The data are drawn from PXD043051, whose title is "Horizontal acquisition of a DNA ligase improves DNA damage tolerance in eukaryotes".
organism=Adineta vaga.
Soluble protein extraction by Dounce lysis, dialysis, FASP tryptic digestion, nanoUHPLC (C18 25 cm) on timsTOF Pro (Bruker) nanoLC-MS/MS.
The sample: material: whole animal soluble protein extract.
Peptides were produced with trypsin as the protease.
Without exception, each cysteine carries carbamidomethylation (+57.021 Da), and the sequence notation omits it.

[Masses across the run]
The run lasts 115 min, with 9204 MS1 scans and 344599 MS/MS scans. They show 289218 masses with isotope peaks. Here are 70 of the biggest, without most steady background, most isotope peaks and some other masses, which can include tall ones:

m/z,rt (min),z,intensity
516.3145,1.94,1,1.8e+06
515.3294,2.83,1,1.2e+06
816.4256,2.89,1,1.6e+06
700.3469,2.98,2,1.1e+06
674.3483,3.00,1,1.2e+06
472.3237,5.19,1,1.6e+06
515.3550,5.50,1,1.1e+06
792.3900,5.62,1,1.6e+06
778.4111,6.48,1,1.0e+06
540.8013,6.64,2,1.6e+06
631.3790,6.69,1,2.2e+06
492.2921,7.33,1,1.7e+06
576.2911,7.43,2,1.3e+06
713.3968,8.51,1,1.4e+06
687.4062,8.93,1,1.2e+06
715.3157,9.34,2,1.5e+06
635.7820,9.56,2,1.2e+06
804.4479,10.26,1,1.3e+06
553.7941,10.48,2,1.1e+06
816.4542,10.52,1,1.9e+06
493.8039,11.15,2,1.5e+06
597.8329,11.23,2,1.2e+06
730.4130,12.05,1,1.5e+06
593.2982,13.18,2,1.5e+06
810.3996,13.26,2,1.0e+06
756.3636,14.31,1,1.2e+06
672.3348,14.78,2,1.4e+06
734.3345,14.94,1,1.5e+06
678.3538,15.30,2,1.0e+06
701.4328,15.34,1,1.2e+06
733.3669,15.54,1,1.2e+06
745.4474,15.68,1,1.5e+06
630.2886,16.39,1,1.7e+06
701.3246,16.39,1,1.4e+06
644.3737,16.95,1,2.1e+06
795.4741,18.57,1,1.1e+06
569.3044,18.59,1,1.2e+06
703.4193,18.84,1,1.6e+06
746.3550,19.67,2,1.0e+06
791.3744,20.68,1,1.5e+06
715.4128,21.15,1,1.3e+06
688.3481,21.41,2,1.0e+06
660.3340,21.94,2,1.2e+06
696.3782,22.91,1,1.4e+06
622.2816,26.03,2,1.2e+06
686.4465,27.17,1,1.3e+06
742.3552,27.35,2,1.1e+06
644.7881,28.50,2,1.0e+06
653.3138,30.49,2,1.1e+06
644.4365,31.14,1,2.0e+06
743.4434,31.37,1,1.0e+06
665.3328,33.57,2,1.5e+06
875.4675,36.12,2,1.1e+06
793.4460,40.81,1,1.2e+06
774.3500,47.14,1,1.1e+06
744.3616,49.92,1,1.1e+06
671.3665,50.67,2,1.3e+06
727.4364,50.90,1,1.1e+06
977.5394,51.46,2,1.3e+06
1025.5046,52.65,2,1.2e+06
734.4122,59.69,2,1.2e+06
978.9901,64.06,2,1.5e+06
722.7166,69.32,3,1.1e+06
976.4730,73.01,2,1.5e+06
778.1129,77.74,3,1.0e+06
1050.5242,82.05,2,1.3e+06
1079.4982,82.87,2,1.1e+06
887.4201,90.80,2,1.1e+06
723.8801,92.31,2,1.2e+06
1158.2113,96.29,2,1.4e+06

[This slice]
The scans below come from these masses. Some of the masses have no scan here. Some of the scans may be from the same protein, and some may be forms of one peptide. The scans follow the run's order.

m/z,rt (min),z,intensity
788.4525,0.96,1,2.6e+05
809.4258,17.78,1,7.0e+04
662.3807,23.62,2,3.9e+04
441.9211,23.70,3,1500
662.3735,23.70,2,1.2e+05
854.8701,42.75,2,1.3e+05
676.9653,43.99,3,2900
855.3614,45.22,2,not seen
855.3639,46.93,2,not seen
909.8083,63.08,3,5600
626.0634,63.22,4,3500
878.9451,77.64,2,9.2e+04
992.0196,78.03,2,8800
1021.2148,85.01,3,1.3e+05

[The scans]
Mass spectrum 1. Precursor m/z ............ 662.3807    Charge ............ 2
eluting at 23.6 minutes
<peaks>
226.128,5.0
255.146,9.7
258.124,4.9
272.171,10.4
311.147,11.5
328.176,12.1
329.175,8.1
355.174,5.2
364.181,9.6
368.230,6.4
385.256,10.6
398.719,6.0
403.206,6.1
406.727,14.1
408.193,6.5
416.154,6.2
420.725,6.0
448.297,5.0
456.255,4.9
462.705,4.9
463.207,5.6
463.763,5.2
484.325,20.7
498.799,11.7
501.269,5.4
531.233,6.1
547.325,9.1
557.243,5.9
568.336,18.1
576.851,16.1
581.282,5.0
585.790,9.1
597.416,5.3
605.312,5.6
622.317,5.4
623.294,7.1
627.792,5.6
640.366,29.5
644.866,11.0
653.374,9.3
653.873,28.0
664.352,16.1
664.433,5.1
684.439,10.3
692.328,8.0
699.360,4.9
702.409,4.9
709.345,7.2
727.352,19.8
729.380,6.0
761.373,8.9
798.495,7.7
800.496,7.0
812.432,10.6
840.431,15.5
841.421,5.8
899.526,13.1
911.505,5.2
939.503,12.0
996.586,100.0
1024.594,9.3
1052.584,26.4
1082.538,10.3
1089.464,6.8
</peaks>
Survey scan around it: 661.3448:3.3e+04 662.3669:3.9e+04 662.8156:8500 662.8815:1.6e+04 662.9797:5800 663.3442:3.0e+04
Peak identities:
- y2, 272.17
- y3, 385.26
- y4, 484.33
- y5, 597.42
- y6, 684.44
- y7, 798.50
- y8, 899.53
- y9, 996.59
- y9++, 498.80
- y10++, 576.85
- b3, 328.18
- b7, 727.35
- b7++, 364.18
- b8, 840.43
- b8++, 420.73
- b9, 939.50
- b10, 1052.58
- y2-NH3, 255.15
- y3-NH3, 368.23
- y10-NH3++, 568.34
- b3-NH3, 311.15
- b4-NH3, 408.19
- b6-H2O, 622.32
- b6-NH3, 623.29
- b7-H2O, 709.35
- b7-H2O++, 355.17
- a7, 699.36
- a9, 911.51
- a10, 1024.59
- p-H2O++, 653.37
- p-NH3++, 653.87
Putative peptide: GNRPTNSIVLPR (prob. 99%)

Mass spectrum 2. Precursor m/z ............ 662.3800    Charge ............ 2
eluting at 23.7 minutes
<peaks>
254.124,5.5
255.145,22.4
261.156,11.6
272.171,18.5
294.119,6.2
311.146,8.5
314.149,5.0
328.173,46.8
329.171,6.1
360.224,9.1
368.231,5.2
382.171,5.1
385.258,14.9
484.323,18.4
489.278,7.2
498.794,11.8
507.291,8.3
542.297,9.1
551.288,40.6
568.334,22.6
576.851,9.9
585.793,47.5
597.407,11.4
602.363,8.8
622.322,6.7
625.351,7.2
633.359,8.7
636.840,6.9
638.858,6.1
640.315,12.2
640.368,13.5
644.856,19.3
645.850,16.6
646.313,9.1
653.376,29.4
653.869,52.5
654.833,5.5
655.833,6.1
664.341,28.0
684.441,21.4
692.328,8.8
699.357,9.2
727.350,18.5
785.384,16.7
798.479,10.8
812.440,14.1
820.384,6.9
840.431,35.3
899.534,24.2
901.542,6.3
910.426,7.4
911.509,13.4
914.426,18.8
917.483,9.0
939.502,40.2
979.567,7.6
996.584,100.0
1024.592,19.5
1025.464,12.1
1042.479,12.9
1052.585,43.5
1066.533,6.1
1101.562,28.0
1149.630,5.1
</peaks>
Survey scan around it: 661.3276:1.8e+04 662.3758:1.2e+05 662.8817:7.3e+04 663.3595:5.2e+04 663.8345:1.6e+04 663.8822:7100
The same precursor as scan 1 and at about the same time. Shared peaks include that scan's y4, y5, y6, y7, y8, y9, y9++ and y10++.
Peak identities:
- y2, 272.17
- y3, 385.26
- y4, 484.32
- y5, 597.41
- y6, 684.44
- y7, 798.48
- y8, 899.53
- y9, 996.58
- y9++, 498.79
- y10++, 576.85
- b3, 328.17
- b6, 640.32
- b7, 727.35
- b8, 840.43
- b9, 939.50
- b10, 1052.59
- b11, 1149.63
- y2-NH3, 255.15
- y3-NH3, 368.23
- y9-NH3, 979.57
- y10-NH3++, 568.33
- y11-NH3++, 625.35
- b3-NH3, 311.15
- a7, 699.36
- a8, 812.44
- a9, 911.51
- a10, 1024.59
- p-H2O++, 653.38
- p-NH3++, 653.87
Putative peptide: GNRPTNSIVLPR (prob. 99%)

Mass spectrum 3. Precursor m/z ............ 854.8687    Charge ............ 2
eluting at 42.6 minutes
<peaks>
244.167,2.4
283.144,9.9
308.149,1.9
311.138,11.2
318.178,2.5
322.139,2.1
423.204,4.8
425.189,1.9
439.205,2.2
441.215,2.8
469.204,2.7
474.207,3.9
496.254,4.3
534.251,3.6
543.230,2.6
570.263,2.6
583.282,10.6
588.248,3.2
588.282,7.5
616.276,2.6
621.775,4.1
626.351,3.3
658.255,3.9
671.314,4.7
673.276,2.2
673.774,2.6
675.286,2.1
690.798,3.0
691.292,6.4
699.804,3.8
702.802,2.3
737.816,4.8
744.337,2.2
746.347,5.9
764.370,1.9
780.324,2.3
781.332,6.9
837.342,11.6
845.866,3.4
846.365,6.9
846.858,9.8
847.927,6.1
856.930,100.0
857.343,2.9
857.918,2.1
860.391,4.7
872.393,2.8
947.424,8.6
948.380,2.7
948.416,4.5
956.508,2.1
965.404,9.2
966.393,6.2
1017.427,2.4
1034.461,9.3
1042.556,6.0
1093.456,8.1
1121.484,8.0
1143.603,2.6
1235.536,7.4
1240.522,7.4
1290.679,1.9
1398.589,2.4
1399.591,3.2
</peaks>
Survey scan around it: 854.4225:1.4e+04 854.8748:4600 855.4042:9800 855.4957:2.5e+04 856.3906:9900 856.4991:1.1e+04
Peak identities:
- y3, 318.18
- y5, 534.25
- y7, 780.32
- y8, 837.34
- y9, 965.40
- y10, 1093.46
- y11, 1240.52
- y13++, 737.82
- y14++, 781.33
- b4, 469.20
- b5, 616.28
- b6, 744.34
- b7, 872.39
- y9-NH3, 948.38
- a4, 441.22
- a5, 588.28
- p-H2O++, 845.87
- int(SAY), 322.14
- p-H2O++ iso1, 846.37
Putative peptide: FSAYFQQGDMESNGK (prob. 99%)

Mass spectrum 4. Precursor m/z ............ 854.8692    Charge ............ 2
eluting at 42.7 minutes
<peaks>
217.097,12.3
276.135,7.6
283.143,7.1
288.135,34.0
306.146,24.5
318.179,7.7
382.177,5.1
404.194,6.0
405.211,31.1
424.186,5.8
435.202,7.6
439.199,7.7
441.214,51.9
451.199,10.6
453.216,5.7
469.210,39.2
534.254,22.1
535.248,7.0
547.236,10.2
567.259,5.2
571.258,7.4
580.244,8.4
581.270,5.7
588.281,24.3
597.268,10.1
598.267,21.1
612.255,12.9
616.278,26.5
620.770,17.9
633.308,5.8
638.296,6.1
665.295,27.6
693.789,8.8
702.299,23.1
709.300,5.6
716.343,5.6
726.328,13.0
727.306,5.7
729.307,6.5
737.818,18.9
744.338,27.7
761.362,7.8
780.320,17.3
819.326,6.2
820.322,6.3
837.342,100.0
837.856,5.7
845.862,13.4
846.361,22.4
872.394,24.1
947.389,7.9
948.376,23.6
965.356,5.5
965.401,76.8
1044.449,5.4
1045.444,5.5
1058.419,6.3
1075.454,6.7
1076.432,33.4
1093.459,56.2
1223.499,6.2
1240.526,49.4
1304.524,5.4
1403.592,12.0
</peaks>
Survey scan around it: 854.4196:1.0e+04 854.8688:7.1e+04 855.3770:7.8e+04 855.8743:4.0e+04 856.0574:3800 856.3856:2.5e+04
The same precursor as scan 3 and at about the same time. Shared peaks include that scan's y3, y5, y7, y8, y9, y10, y11 and y13++.
Peak identities:
- y3, 318.18
- y4, 405.21
- y5, 534.25
- y6, 665.30
- y7, 780.32
- y8, 837.34
- y9, 965.40
- y10, 1093.46
- y10++, 547.24
- y11, 1240.53
- y11++, 620.77
- y12, 1403.59
- y12++, 702.30
- y13++, 737.82
- b3, 306.15
- b4, 469.21
- b5, 616.28
- b6, 744.34
- b7, 872.39
- b9, 1044.45
- b11, 1304.52
- y8-H2O, 819.33
- y8-NH3, 820.32
- y9-H2O, 947.39
- y9-NH3, 948.38
- y10-H2O, 1075.45
- y10-NH3, 1076.43
- y11-NH3, 1223.50
- y11-NH3++, 612.26
- y12-NH3++, 693.79
- y13-NH3++, 729.31
- b2-H2O, 217.10
- b3-H2O, 288.14
- b4-H2O, 451.20
- b5-H2O, 598.27
- b6-H2O, 726.33
- b6-NH3, 727.31
- a4, 441.21
- a5, 588.28
- a6, 716.34
- p-H2O++, 845.86
- p-NH3++, 846.36
- int(FQ), 276.14
- int(AYF), 382.18
- int(FQQ), 404.19
- int(YFQ), 439.20
- int(YFQQ), 567.26
- b9 iso1, 1045.44
Putative peptide: FSAYFQQGDMESNGK (prob. 99%)

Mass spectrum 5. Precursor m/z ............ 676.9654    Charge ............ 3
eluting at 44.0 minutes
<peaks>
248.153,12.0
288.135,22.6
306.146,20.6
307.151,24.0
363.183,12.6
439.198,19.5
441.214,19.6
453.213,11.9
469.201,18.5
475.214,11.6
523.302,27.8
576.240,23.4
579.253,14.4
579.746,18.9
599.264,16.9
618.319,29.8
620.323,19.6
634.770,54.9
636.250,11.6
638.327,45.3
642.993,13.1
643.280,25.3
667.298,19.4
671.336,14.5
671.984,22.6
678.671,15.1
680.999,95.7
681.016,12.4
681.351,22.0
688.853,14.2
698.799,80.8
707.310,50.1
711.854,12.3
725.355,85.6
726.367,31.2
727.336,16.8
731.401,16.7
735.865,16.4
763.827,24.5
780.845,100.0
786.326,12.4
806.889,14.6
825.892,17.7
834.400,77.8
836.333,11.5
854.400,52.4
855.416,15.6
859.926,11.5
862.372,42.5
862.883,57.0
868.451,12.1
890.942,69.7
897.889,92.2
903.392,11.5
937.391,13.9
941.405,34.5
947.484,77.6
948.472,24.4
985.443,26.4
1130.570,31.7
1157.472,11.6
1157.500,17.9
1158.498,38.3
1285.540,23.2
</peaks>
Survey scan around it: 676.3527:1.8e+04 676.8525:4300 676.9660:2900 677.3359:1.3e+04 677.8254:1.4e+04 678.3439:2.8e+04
Relative to scan 4, the neutral mass is about 320.15 Da heavier. Shared peaks include scan 4's b3 and b4. Shifted by that mass: that scan's y3 to 638.33 (y5 here), y4 to 725.36 (y6 here), y5 to 854.40 (y7 here), y6 to 985.44 (y8 here), y8 to 1157.50 (y10 here).
Peak identities:
- y4, 523.30
- y5, 638.33
- y6, 725.36
- y6++, 363.18
- y7, 854.40
- y8, 985.44
- y10, 1157.50
- y10++, 579.25
- y11, 1285.54
- y11++, 643.28
- y12++, 707.31
- y13++, 780.85
- y14++, 862.37
- y15++, 897.89
- y16++, 941.41
- b3, 306.15
- b4, 469.20
- y11-NH3++, 634.77
- y12-NH3++, 698.80
- b3-H2O, 288.14
- b10-H2O, 1157.47
- a4, 441.21
- int(YFQ), 439.20
Putative peptide: FSAYFQQGDMESN(+0.98)GKYR (prob. 99%)

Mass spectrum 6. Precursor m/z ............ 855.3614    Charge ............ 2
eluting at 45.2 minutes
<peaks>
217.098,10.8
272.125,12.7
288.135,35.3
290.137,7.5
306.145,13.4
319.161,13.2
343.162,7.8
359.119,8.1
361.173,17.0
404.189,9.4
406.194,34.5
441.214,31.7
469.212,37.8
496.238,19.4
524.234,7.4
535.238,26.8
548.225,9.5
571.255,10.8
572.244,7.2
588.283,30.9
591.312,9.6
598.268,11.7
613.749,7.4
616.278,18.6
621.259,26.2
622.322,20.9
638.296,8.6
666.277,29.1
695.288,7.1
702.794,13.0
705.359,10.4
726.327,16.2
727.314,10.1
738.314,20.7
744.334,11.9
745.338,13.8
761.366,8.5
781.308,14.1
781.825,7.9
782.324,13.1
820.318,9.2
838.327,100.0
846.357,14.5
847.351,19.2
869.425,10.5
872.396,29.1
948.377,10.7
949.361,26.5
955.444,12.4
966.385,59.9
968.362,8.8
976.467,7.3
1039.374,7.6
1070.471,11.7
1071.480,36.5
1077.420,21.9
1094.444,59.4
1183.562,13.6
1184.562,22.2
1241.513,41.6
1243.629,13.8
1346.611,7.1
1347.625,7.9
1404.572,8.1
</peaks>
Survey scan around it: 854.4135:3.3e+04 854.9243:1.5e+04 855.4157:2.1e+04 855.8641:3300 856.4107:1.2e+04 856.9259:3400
Relative to scan 4, this peptide measures about 0.98 Da heavier. The peaks in common include scan 4's b3, b4, b5, b6 and b7. Shifted by that mass: that scan's y3 to 319.16, y4 to 406.19, y5 to 535.24, y6 to 666.28, y7 to 781.31.
Peak identities:
- y3, 319.16
- y4, 406.19
- y5, 535.24
- y6, 666.28
- y7, 781.31
- y8, 838.33
- y9, 966.39
- y10, 1094.44
- y11, 1241.51
- y11++, 621.26
- y12, 1404.57
- y12++, 702.79
- y13++, 738.31
- y14++, 781.83
- b3, 306.15
- b4, 469.21
- b5, 616.28
- b6, 744.33
- b7, 872.40
- y8-H2O, 820.32
- y9-H2O, 948.38
- y9-NH3, 949.36
- y10-NH3, 1077.42
- b2-H2O, 217.10
- b3-H2O, 288.14
- b5-H2O, 598.27
- b6-H2O, 726.33
- b6-NH3, 727.31
- a4, 441.21
- a5, 588.28
- p-H2O++, 846.36
- y14++ iso1, 782.32
Putative peptide: FSAYFQQGDMESN(+0.98)GK (prob. 90%)

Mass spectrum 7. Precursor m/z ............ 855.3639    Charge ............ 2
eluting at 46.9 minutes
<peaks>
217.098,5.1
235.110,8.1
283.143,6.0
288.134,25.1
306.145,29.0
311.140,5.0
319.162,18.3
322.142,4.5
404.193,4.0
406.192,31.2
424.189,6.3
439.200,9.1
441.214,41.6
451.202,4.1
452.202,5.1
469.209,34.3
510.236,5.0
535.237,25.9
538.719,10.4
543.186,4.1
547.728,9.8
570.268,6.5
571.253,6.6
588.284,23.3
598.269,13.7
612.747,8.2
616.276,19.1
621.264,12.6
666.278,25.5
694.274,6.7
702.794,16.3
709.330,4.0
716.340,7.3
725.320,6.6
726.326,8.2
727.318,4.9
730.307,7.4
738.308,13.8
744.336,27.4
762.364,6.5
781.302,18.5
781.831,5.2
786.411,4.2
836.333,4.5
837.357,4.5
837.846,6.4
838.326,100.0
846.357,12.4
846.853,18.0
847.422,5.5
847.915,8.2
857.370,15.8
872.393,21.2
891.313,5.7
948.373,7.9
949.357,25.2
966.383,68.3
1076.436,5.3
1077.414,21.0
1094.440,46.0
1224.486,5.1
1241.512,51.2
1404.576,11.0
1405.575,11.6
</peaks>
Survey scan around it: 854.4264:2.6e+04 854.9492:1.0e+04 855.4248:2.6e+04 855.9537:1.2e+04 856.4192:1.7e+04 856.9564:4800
Same precursor as scan 6, but 2 min later. Shared peaks include that scan's y9, y10, y11, y11++, y12, y12++, y13++ and y14++.
Peak identities:
- y3, 319.16
- y4, 406.19
- y5, 535.24
- y6, 666.28
- y7, 781.30
- y8, 838.33
- y9, 966.38
- y10, 1094.44
- y10++, 547.73
- y11, 1241.51
- y11++, 621.26
- y12, 1404.58
- y12++, 702.79
- y13++, 738.31
- y14++, 781.83
- b2, 235.11
- b3, 306.15
- b4, 469.21
- b5, 616.28
- b6, 744.34
- b7, 872.39
- y9-H2O, 948.37
- y9-NH3, 949.36
- y10-H2O, 1076.44
- y10-NH3, 1077.41
- y10-H2O++, 538.72
- y11-NH3, 1224.49
- y11-NH3++, 612.75
- y12-NH3++, 694.27
- b2-H2O, 217.10
- b3-H2O, 288.13
- b4-H2O, 451.20
- b5-H2O, 598.27
- b6-H2O, 726.33
- a4, 441.21
- a5, 588.28
- a6, 716.34
- p-H2O++, 846.36
- p-NH3++, 846.85
- int(YF-CO), 283.14
- int(YF), 311.14
- int(SAY), 322.14
- int(FQQ), 404.19
- int(YFQ), 439.20
- int(AYFQ), 510.24
- y12 iso1, 1405.58
Putative peptide: FSAYFQQGDMESN(+0.98)GK (prob. 90%)

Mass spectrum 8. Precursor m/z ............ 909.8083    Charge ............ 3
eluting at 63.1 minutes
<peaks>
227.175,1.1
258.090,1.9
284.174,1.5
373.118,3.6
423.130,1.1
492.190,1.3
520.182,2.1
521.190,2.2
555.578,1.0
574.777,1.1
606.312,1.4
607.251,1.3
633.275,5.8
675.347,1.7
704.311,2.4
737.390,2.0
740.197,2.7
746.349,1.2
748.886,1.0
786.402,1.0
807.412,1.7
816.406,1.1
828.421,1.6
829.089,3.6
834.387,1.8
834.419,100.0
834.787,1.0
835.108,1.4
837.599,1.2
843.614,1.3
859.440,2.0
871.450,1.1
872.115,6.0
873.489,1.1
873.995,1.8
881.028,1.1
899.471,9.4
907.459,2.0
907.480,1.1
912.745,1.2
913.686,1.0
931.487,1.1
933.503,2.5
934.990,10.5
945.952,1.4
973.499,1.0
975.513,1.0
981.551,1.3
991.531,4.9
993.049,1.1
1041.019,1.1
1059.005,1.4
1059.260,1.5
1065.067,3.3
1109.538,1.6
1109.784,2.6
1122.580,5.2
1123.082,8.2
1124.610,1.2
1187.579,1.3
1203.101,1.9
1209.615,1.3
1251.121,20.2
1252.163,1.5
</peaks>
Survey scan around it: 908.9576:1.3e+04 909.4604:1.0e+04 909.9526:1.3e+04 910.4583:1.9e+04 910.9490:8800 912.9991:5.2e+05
Peak identities:
- y2, 284.17
- y15++, 899.47
- y16++, 934.99
- y17++, 991.53
- y18++, 1065.07
- y19++, 1122.58
- y21++, 1251.12
- y21+++, 834.42
- y22+++, 872.12
- b2, 227.18
- b6, 746.35
- b7, 859.44
- int(PCD), 373.12
- int(CDF), 423.13
- int(PCDFIA), 704.31
- y19++ iso1, 1123.08
Putative peptide: LIPCDFIAPVETQNPIRDNLHHK (prob. 90%)

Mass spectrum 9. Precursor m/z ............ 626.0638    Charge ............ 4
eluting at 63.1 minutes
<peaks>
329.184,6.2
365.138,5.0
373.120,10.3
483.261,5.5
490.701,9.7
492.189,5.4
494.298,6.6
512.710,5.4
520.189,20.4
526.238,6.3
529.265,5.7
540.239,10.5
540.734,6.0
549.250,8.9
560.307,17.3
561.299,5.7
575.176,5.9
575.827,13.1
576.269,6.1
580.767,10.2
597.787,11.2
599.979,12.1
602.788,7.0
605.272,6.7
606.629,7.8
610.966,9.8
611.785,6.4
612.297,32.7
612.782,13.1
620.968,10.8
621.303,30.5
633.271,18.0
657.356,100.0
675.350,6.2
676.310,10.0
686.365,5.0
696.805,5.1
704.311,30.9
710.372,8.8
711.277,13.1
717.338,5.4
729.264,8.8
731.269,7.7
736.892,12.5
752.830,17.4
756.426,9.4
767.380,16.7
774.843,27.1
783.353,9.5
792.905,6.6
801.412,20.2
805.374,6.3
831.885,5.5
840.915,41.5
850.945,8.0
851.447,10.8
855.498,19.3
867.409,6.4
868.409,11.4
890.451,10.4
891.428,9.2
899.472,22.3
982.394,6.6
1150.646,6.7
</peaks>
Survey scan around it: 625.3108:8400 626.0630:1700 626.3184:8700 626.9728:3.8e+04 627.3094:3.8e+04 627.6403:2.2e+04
Peak identities:
- y11++, 686.37
- y12++, 736.89
- y13++, 801.41
- y14++, 850.95
- y15++, 899.47
- y15+++, 599.98
- y18+++, 710.37
- b3, 373.12
- b4, 520.19
- b5, 633.27
- b6, 704.31
- y13-NH3++, 792.91
- b7-H2O, 783.35
- a4, 492.19
- a5, 605.27
- a6, 676.31
- y14++ iso1, 851.45
Putative peptide: PCDFIAPVETQNPIRDNLHHK (prob. 90%)

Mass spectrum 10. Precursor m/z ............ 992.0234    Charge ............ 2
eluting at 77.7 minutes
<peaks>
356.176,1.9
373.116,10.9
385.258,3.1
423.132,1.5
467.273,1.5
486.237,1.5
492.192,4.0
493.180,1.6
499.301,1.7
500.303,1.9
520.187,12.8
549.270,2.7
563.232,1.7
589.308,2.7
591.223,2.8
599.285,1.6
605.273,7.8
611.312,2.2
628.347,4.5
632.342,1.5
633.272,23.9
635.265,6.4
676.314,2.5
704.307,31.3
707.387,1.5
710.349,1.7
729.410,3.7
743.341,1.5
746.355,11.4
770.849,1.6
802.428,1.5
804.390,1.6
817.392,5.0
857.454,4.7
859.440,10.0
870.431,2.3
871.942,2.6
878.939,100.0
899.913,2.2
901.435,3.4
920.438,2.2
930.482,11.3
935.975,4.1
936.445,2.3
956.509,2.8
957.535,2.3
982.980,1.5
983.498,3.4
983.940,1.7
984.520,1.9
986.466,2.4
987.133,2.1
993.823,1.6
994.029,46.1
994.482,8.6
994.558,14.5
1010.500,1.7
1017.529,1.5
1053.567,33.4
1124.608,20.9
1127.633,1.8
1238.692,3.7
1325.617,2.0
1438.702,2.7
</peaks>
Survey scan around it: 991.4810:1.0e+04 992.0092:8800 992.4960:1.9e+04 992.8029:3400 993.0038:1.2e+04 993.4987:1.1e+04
Compared with scan 8, the neutral mass is about 744.37 Da lighter. The peaks in common include scan 8's b6 and b7. Shifted by that mass, divided by the ion's charge: scan 8's y21++ to 878.94 (y15++ here).
Peak identities:
- y3, 385.26
- y4, 499.30
- y7, 857.45
- y8, 956.51
- y9, 1053.57
- y10, 1124.61
- y15++, 878.94
- b5, 599.29
- b6, 746.36
- b7, 859.44
- b8, 930.48
- y15-NH3++, 870.43
- p-NH3++, 983.50
- int(PCD), 373.12
- int(CDF), 423.13
- int(PCDF), 520.19
- int(PCDFI), 633.27
- int(PCDFIA), 704.31
Putative peptide: LIPCDFIAPVETQNPIR (prob. 99%)

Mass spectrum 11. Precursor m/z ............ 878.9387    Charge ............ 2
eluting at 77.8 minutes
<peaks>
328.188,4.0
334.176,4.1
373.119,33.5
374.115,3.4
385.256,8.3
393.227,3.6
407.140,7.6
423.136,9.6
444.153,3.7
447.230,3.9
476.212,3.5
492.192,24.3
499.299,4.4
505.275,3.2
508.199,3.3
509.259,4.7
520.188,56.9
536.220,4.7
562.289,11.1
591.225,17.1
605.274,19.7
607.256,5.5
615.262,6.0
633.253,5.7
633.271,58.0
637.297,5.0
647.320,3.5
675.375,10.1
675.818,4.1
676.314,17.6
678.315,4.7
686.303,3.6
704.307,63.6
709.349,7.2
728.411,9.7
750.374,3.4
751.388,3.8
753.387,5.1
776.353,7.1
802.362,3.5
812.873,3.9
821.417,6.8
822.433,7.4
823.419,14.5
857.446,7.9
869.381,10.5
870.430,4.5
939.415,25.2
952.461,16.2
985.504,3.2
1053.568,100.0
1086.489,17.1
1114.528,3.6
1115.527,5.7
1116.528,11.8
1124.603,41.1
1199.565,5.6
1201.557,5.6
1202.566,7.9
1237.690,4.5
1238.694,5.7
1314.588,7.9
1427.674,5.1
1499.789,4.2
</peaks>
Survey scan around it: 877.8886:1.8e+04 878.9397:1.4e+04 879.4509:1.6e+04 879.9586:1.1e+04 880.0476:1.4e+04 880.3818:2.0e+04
Against scan 10, the neutral mass is about 226.17 Da lighter. Recurring here: scan 10's y3, y4, y7, y9 and y10. Shifted by that mass: that scan's b5 to 373.12 (b3 here), b6 to 520.19 (b4 here), b7 to 633.27 (b5 here), b8 to 704.31 (b6 here).
Peak identities:
- y3, 385.26
- y4, 499.30
- y6, 728.41
- y7, 857.45
- y9, 1053.57
- y10, 1124.60
- y11, 1237.69
- y13, 1499.79
- b3, 373.12
- b4, 520.19
- b5, 633.27
- b6, 704.31
- b5-H2O, 615.26
- b6-H2O, 686.30
- a4, 492.19
- a5, 605.27
- a6, 676.31
- p-NH3++, 870.43
- int(CDF), 423.14
- int(CDFI), 536.22
- y11 iso1, 1238.69
Putative peptide: PCDFIAPVETQNPIR (prob. 99%)

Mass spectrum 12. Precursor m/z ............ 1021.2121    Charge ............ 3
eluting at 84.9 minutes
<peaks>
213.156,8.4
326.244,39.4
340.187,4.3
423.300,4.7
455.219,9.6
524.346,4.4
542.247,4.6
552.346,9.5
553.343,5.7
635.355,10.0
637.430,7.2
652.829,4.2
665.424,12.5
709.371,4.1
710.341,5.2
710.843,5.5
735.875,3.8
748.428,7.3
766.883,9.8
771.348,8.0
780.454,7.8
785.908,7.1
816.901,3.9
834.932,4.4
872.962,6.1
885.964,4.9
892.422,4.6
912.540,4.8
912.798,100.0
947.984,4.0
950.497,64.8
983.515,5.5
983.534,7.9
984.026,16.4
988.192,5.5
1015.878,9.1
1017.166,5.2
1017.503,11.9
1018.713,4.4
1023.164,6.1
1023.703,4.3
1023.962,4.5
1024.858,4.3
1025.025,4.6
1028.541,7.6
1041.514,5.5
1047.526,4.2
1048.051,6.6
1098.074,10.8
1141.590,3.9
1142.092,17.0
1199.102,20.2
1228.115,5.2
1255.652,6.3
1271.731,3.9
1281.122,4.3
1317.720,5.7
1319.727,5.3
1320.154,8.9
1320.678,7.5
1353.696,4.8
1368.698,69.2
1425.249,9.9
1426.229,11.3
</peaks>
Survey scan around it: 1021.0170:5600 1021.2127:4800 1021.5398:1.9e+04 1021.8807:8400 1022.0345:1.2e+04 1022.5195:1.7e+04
Peak identities: none
Putative peptide: no confident match

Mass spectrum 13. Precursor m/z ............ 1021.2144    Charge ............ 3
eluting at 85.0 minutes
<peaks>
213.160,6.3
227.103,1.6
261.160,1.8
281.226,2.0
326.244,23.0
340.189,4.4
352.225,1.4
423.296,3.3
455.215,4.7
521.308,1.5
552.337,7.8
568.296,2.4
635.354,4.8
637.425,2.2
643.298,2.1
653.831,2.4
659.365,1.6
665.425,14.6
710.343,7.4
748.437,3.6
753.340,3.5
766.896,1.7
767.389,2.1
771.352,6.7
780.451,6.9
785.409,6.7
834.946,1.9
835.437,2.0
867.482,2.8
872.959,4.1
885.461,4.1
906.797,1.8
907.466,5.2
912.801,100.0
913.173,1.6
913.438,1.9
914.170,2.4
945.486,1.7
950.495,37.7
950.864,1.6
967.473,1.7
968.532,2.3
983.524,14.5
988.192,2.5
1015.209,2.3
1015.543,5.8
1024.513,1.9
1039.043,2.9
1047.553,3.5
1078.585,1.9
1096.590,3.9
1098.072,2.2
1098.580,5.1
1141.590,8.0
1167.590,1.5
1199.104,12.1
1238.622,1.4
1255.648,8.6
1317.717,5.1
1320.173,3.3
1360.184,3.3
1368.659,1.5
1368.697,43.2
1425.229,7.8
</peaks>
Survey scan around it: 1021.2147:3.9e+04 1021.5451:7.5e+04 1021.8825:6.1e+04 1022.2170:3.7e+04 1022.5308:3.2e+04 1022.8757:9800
Peak identities: none
Putative peptide: no reliable match

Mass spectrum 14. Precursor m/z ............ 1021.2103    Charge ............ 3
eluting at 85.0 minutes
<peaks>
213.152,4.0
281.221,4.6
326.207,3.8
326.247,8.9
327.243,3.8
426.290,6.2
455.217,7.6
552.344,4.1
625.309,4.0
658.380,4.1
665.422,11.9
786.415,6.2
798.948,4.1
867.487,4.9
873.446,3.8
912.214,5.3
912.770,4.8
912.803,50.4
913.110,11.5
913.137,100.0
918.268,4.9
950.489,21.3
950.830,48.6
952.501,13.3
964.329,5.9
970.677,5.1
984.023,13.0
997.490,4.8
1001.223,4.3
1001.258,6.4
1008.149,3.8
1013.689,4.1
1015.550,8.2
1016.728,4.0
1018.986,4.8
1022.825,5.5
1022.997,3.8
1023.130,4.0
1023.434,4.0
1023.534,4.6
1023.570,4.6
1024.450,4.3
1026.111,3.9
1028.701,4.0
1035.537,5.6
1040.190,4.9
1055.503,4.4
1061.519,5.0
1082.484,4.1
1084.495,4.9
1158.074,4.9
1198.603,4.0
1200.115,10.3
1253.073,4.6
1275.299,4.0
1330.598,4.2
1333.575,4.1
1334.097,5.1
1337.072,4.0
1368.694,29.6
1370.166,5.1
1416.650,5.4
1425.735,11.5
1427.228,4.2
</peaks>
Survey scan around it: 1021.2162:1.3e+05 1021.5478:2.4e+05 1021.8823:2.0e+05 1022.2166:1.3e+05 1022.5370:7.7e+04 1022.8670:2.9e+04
Peak identities: none
Putative peptide: none found

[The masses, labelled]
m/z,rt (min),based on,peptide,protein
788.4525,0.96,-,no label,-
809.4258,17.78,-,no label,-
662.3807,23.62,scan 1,GNRPTNSIVLPR,Glucose-6-phosphate isomerase (A0A813MJI7)
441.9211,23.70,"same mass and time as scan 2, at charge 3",GNRPTNSIVLPR,Glucose-6-phosphate isomerase (A0A813MJI7)
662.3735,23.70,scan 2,GNRPTNSIVLPR,Glucose-6-phosphate isomerase (A0A813MJI7)
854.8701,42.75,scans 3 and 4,FSAYFQQGDMESNGK,Glucose-6-phosphate isomerase (A0A813MJI7)
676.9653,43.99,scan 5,FSAYFQQGDMESN(+0.98)GKYR,Glucose-6-phosphate isomerase (A0A813MJI7)
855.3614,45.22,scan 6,FSAYFQQGDMESN(+0.98)GK,Glucose-6-phosphate isomerase (A0A813MJI7)
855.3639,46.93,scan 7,FSAYFQQGDMESN(+0.98)GK,Glucose-6-phosphate isomerase (A0A813MJI7)
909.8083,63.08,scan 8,LIPCDFIAPVETQNPIRDNLHHK,Glucose-6-phosphate isomerase (A0A813MJI7)
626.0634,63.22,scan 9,PCDFIAPVETQNPIRDNLHHK,Glucose-6-phosphate isomerase (A0A813MJI7)
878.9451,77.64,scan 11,PCDFIAPVETQNPIR,Glucose-6-phosphate isomerase (A0A813MJI7)
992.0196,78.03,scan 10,LIPCDFIAPVETQNPIR,Glucose-6-phosphate isomerase (A0A813MJI7)
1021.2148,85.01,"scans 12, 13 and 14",no label,-

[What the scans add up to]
- Scans 1, 2, 3, 4, 5, 6, 7, 8, 9, 10 and 11: 7 peptides of Glucose-6-phosphate isomerase (EDS130_LOCUS468, A0A813MJI7, Adineta ricciae). These scans cover residues 349-365, 402-424 and 465-476 of its 557 residues.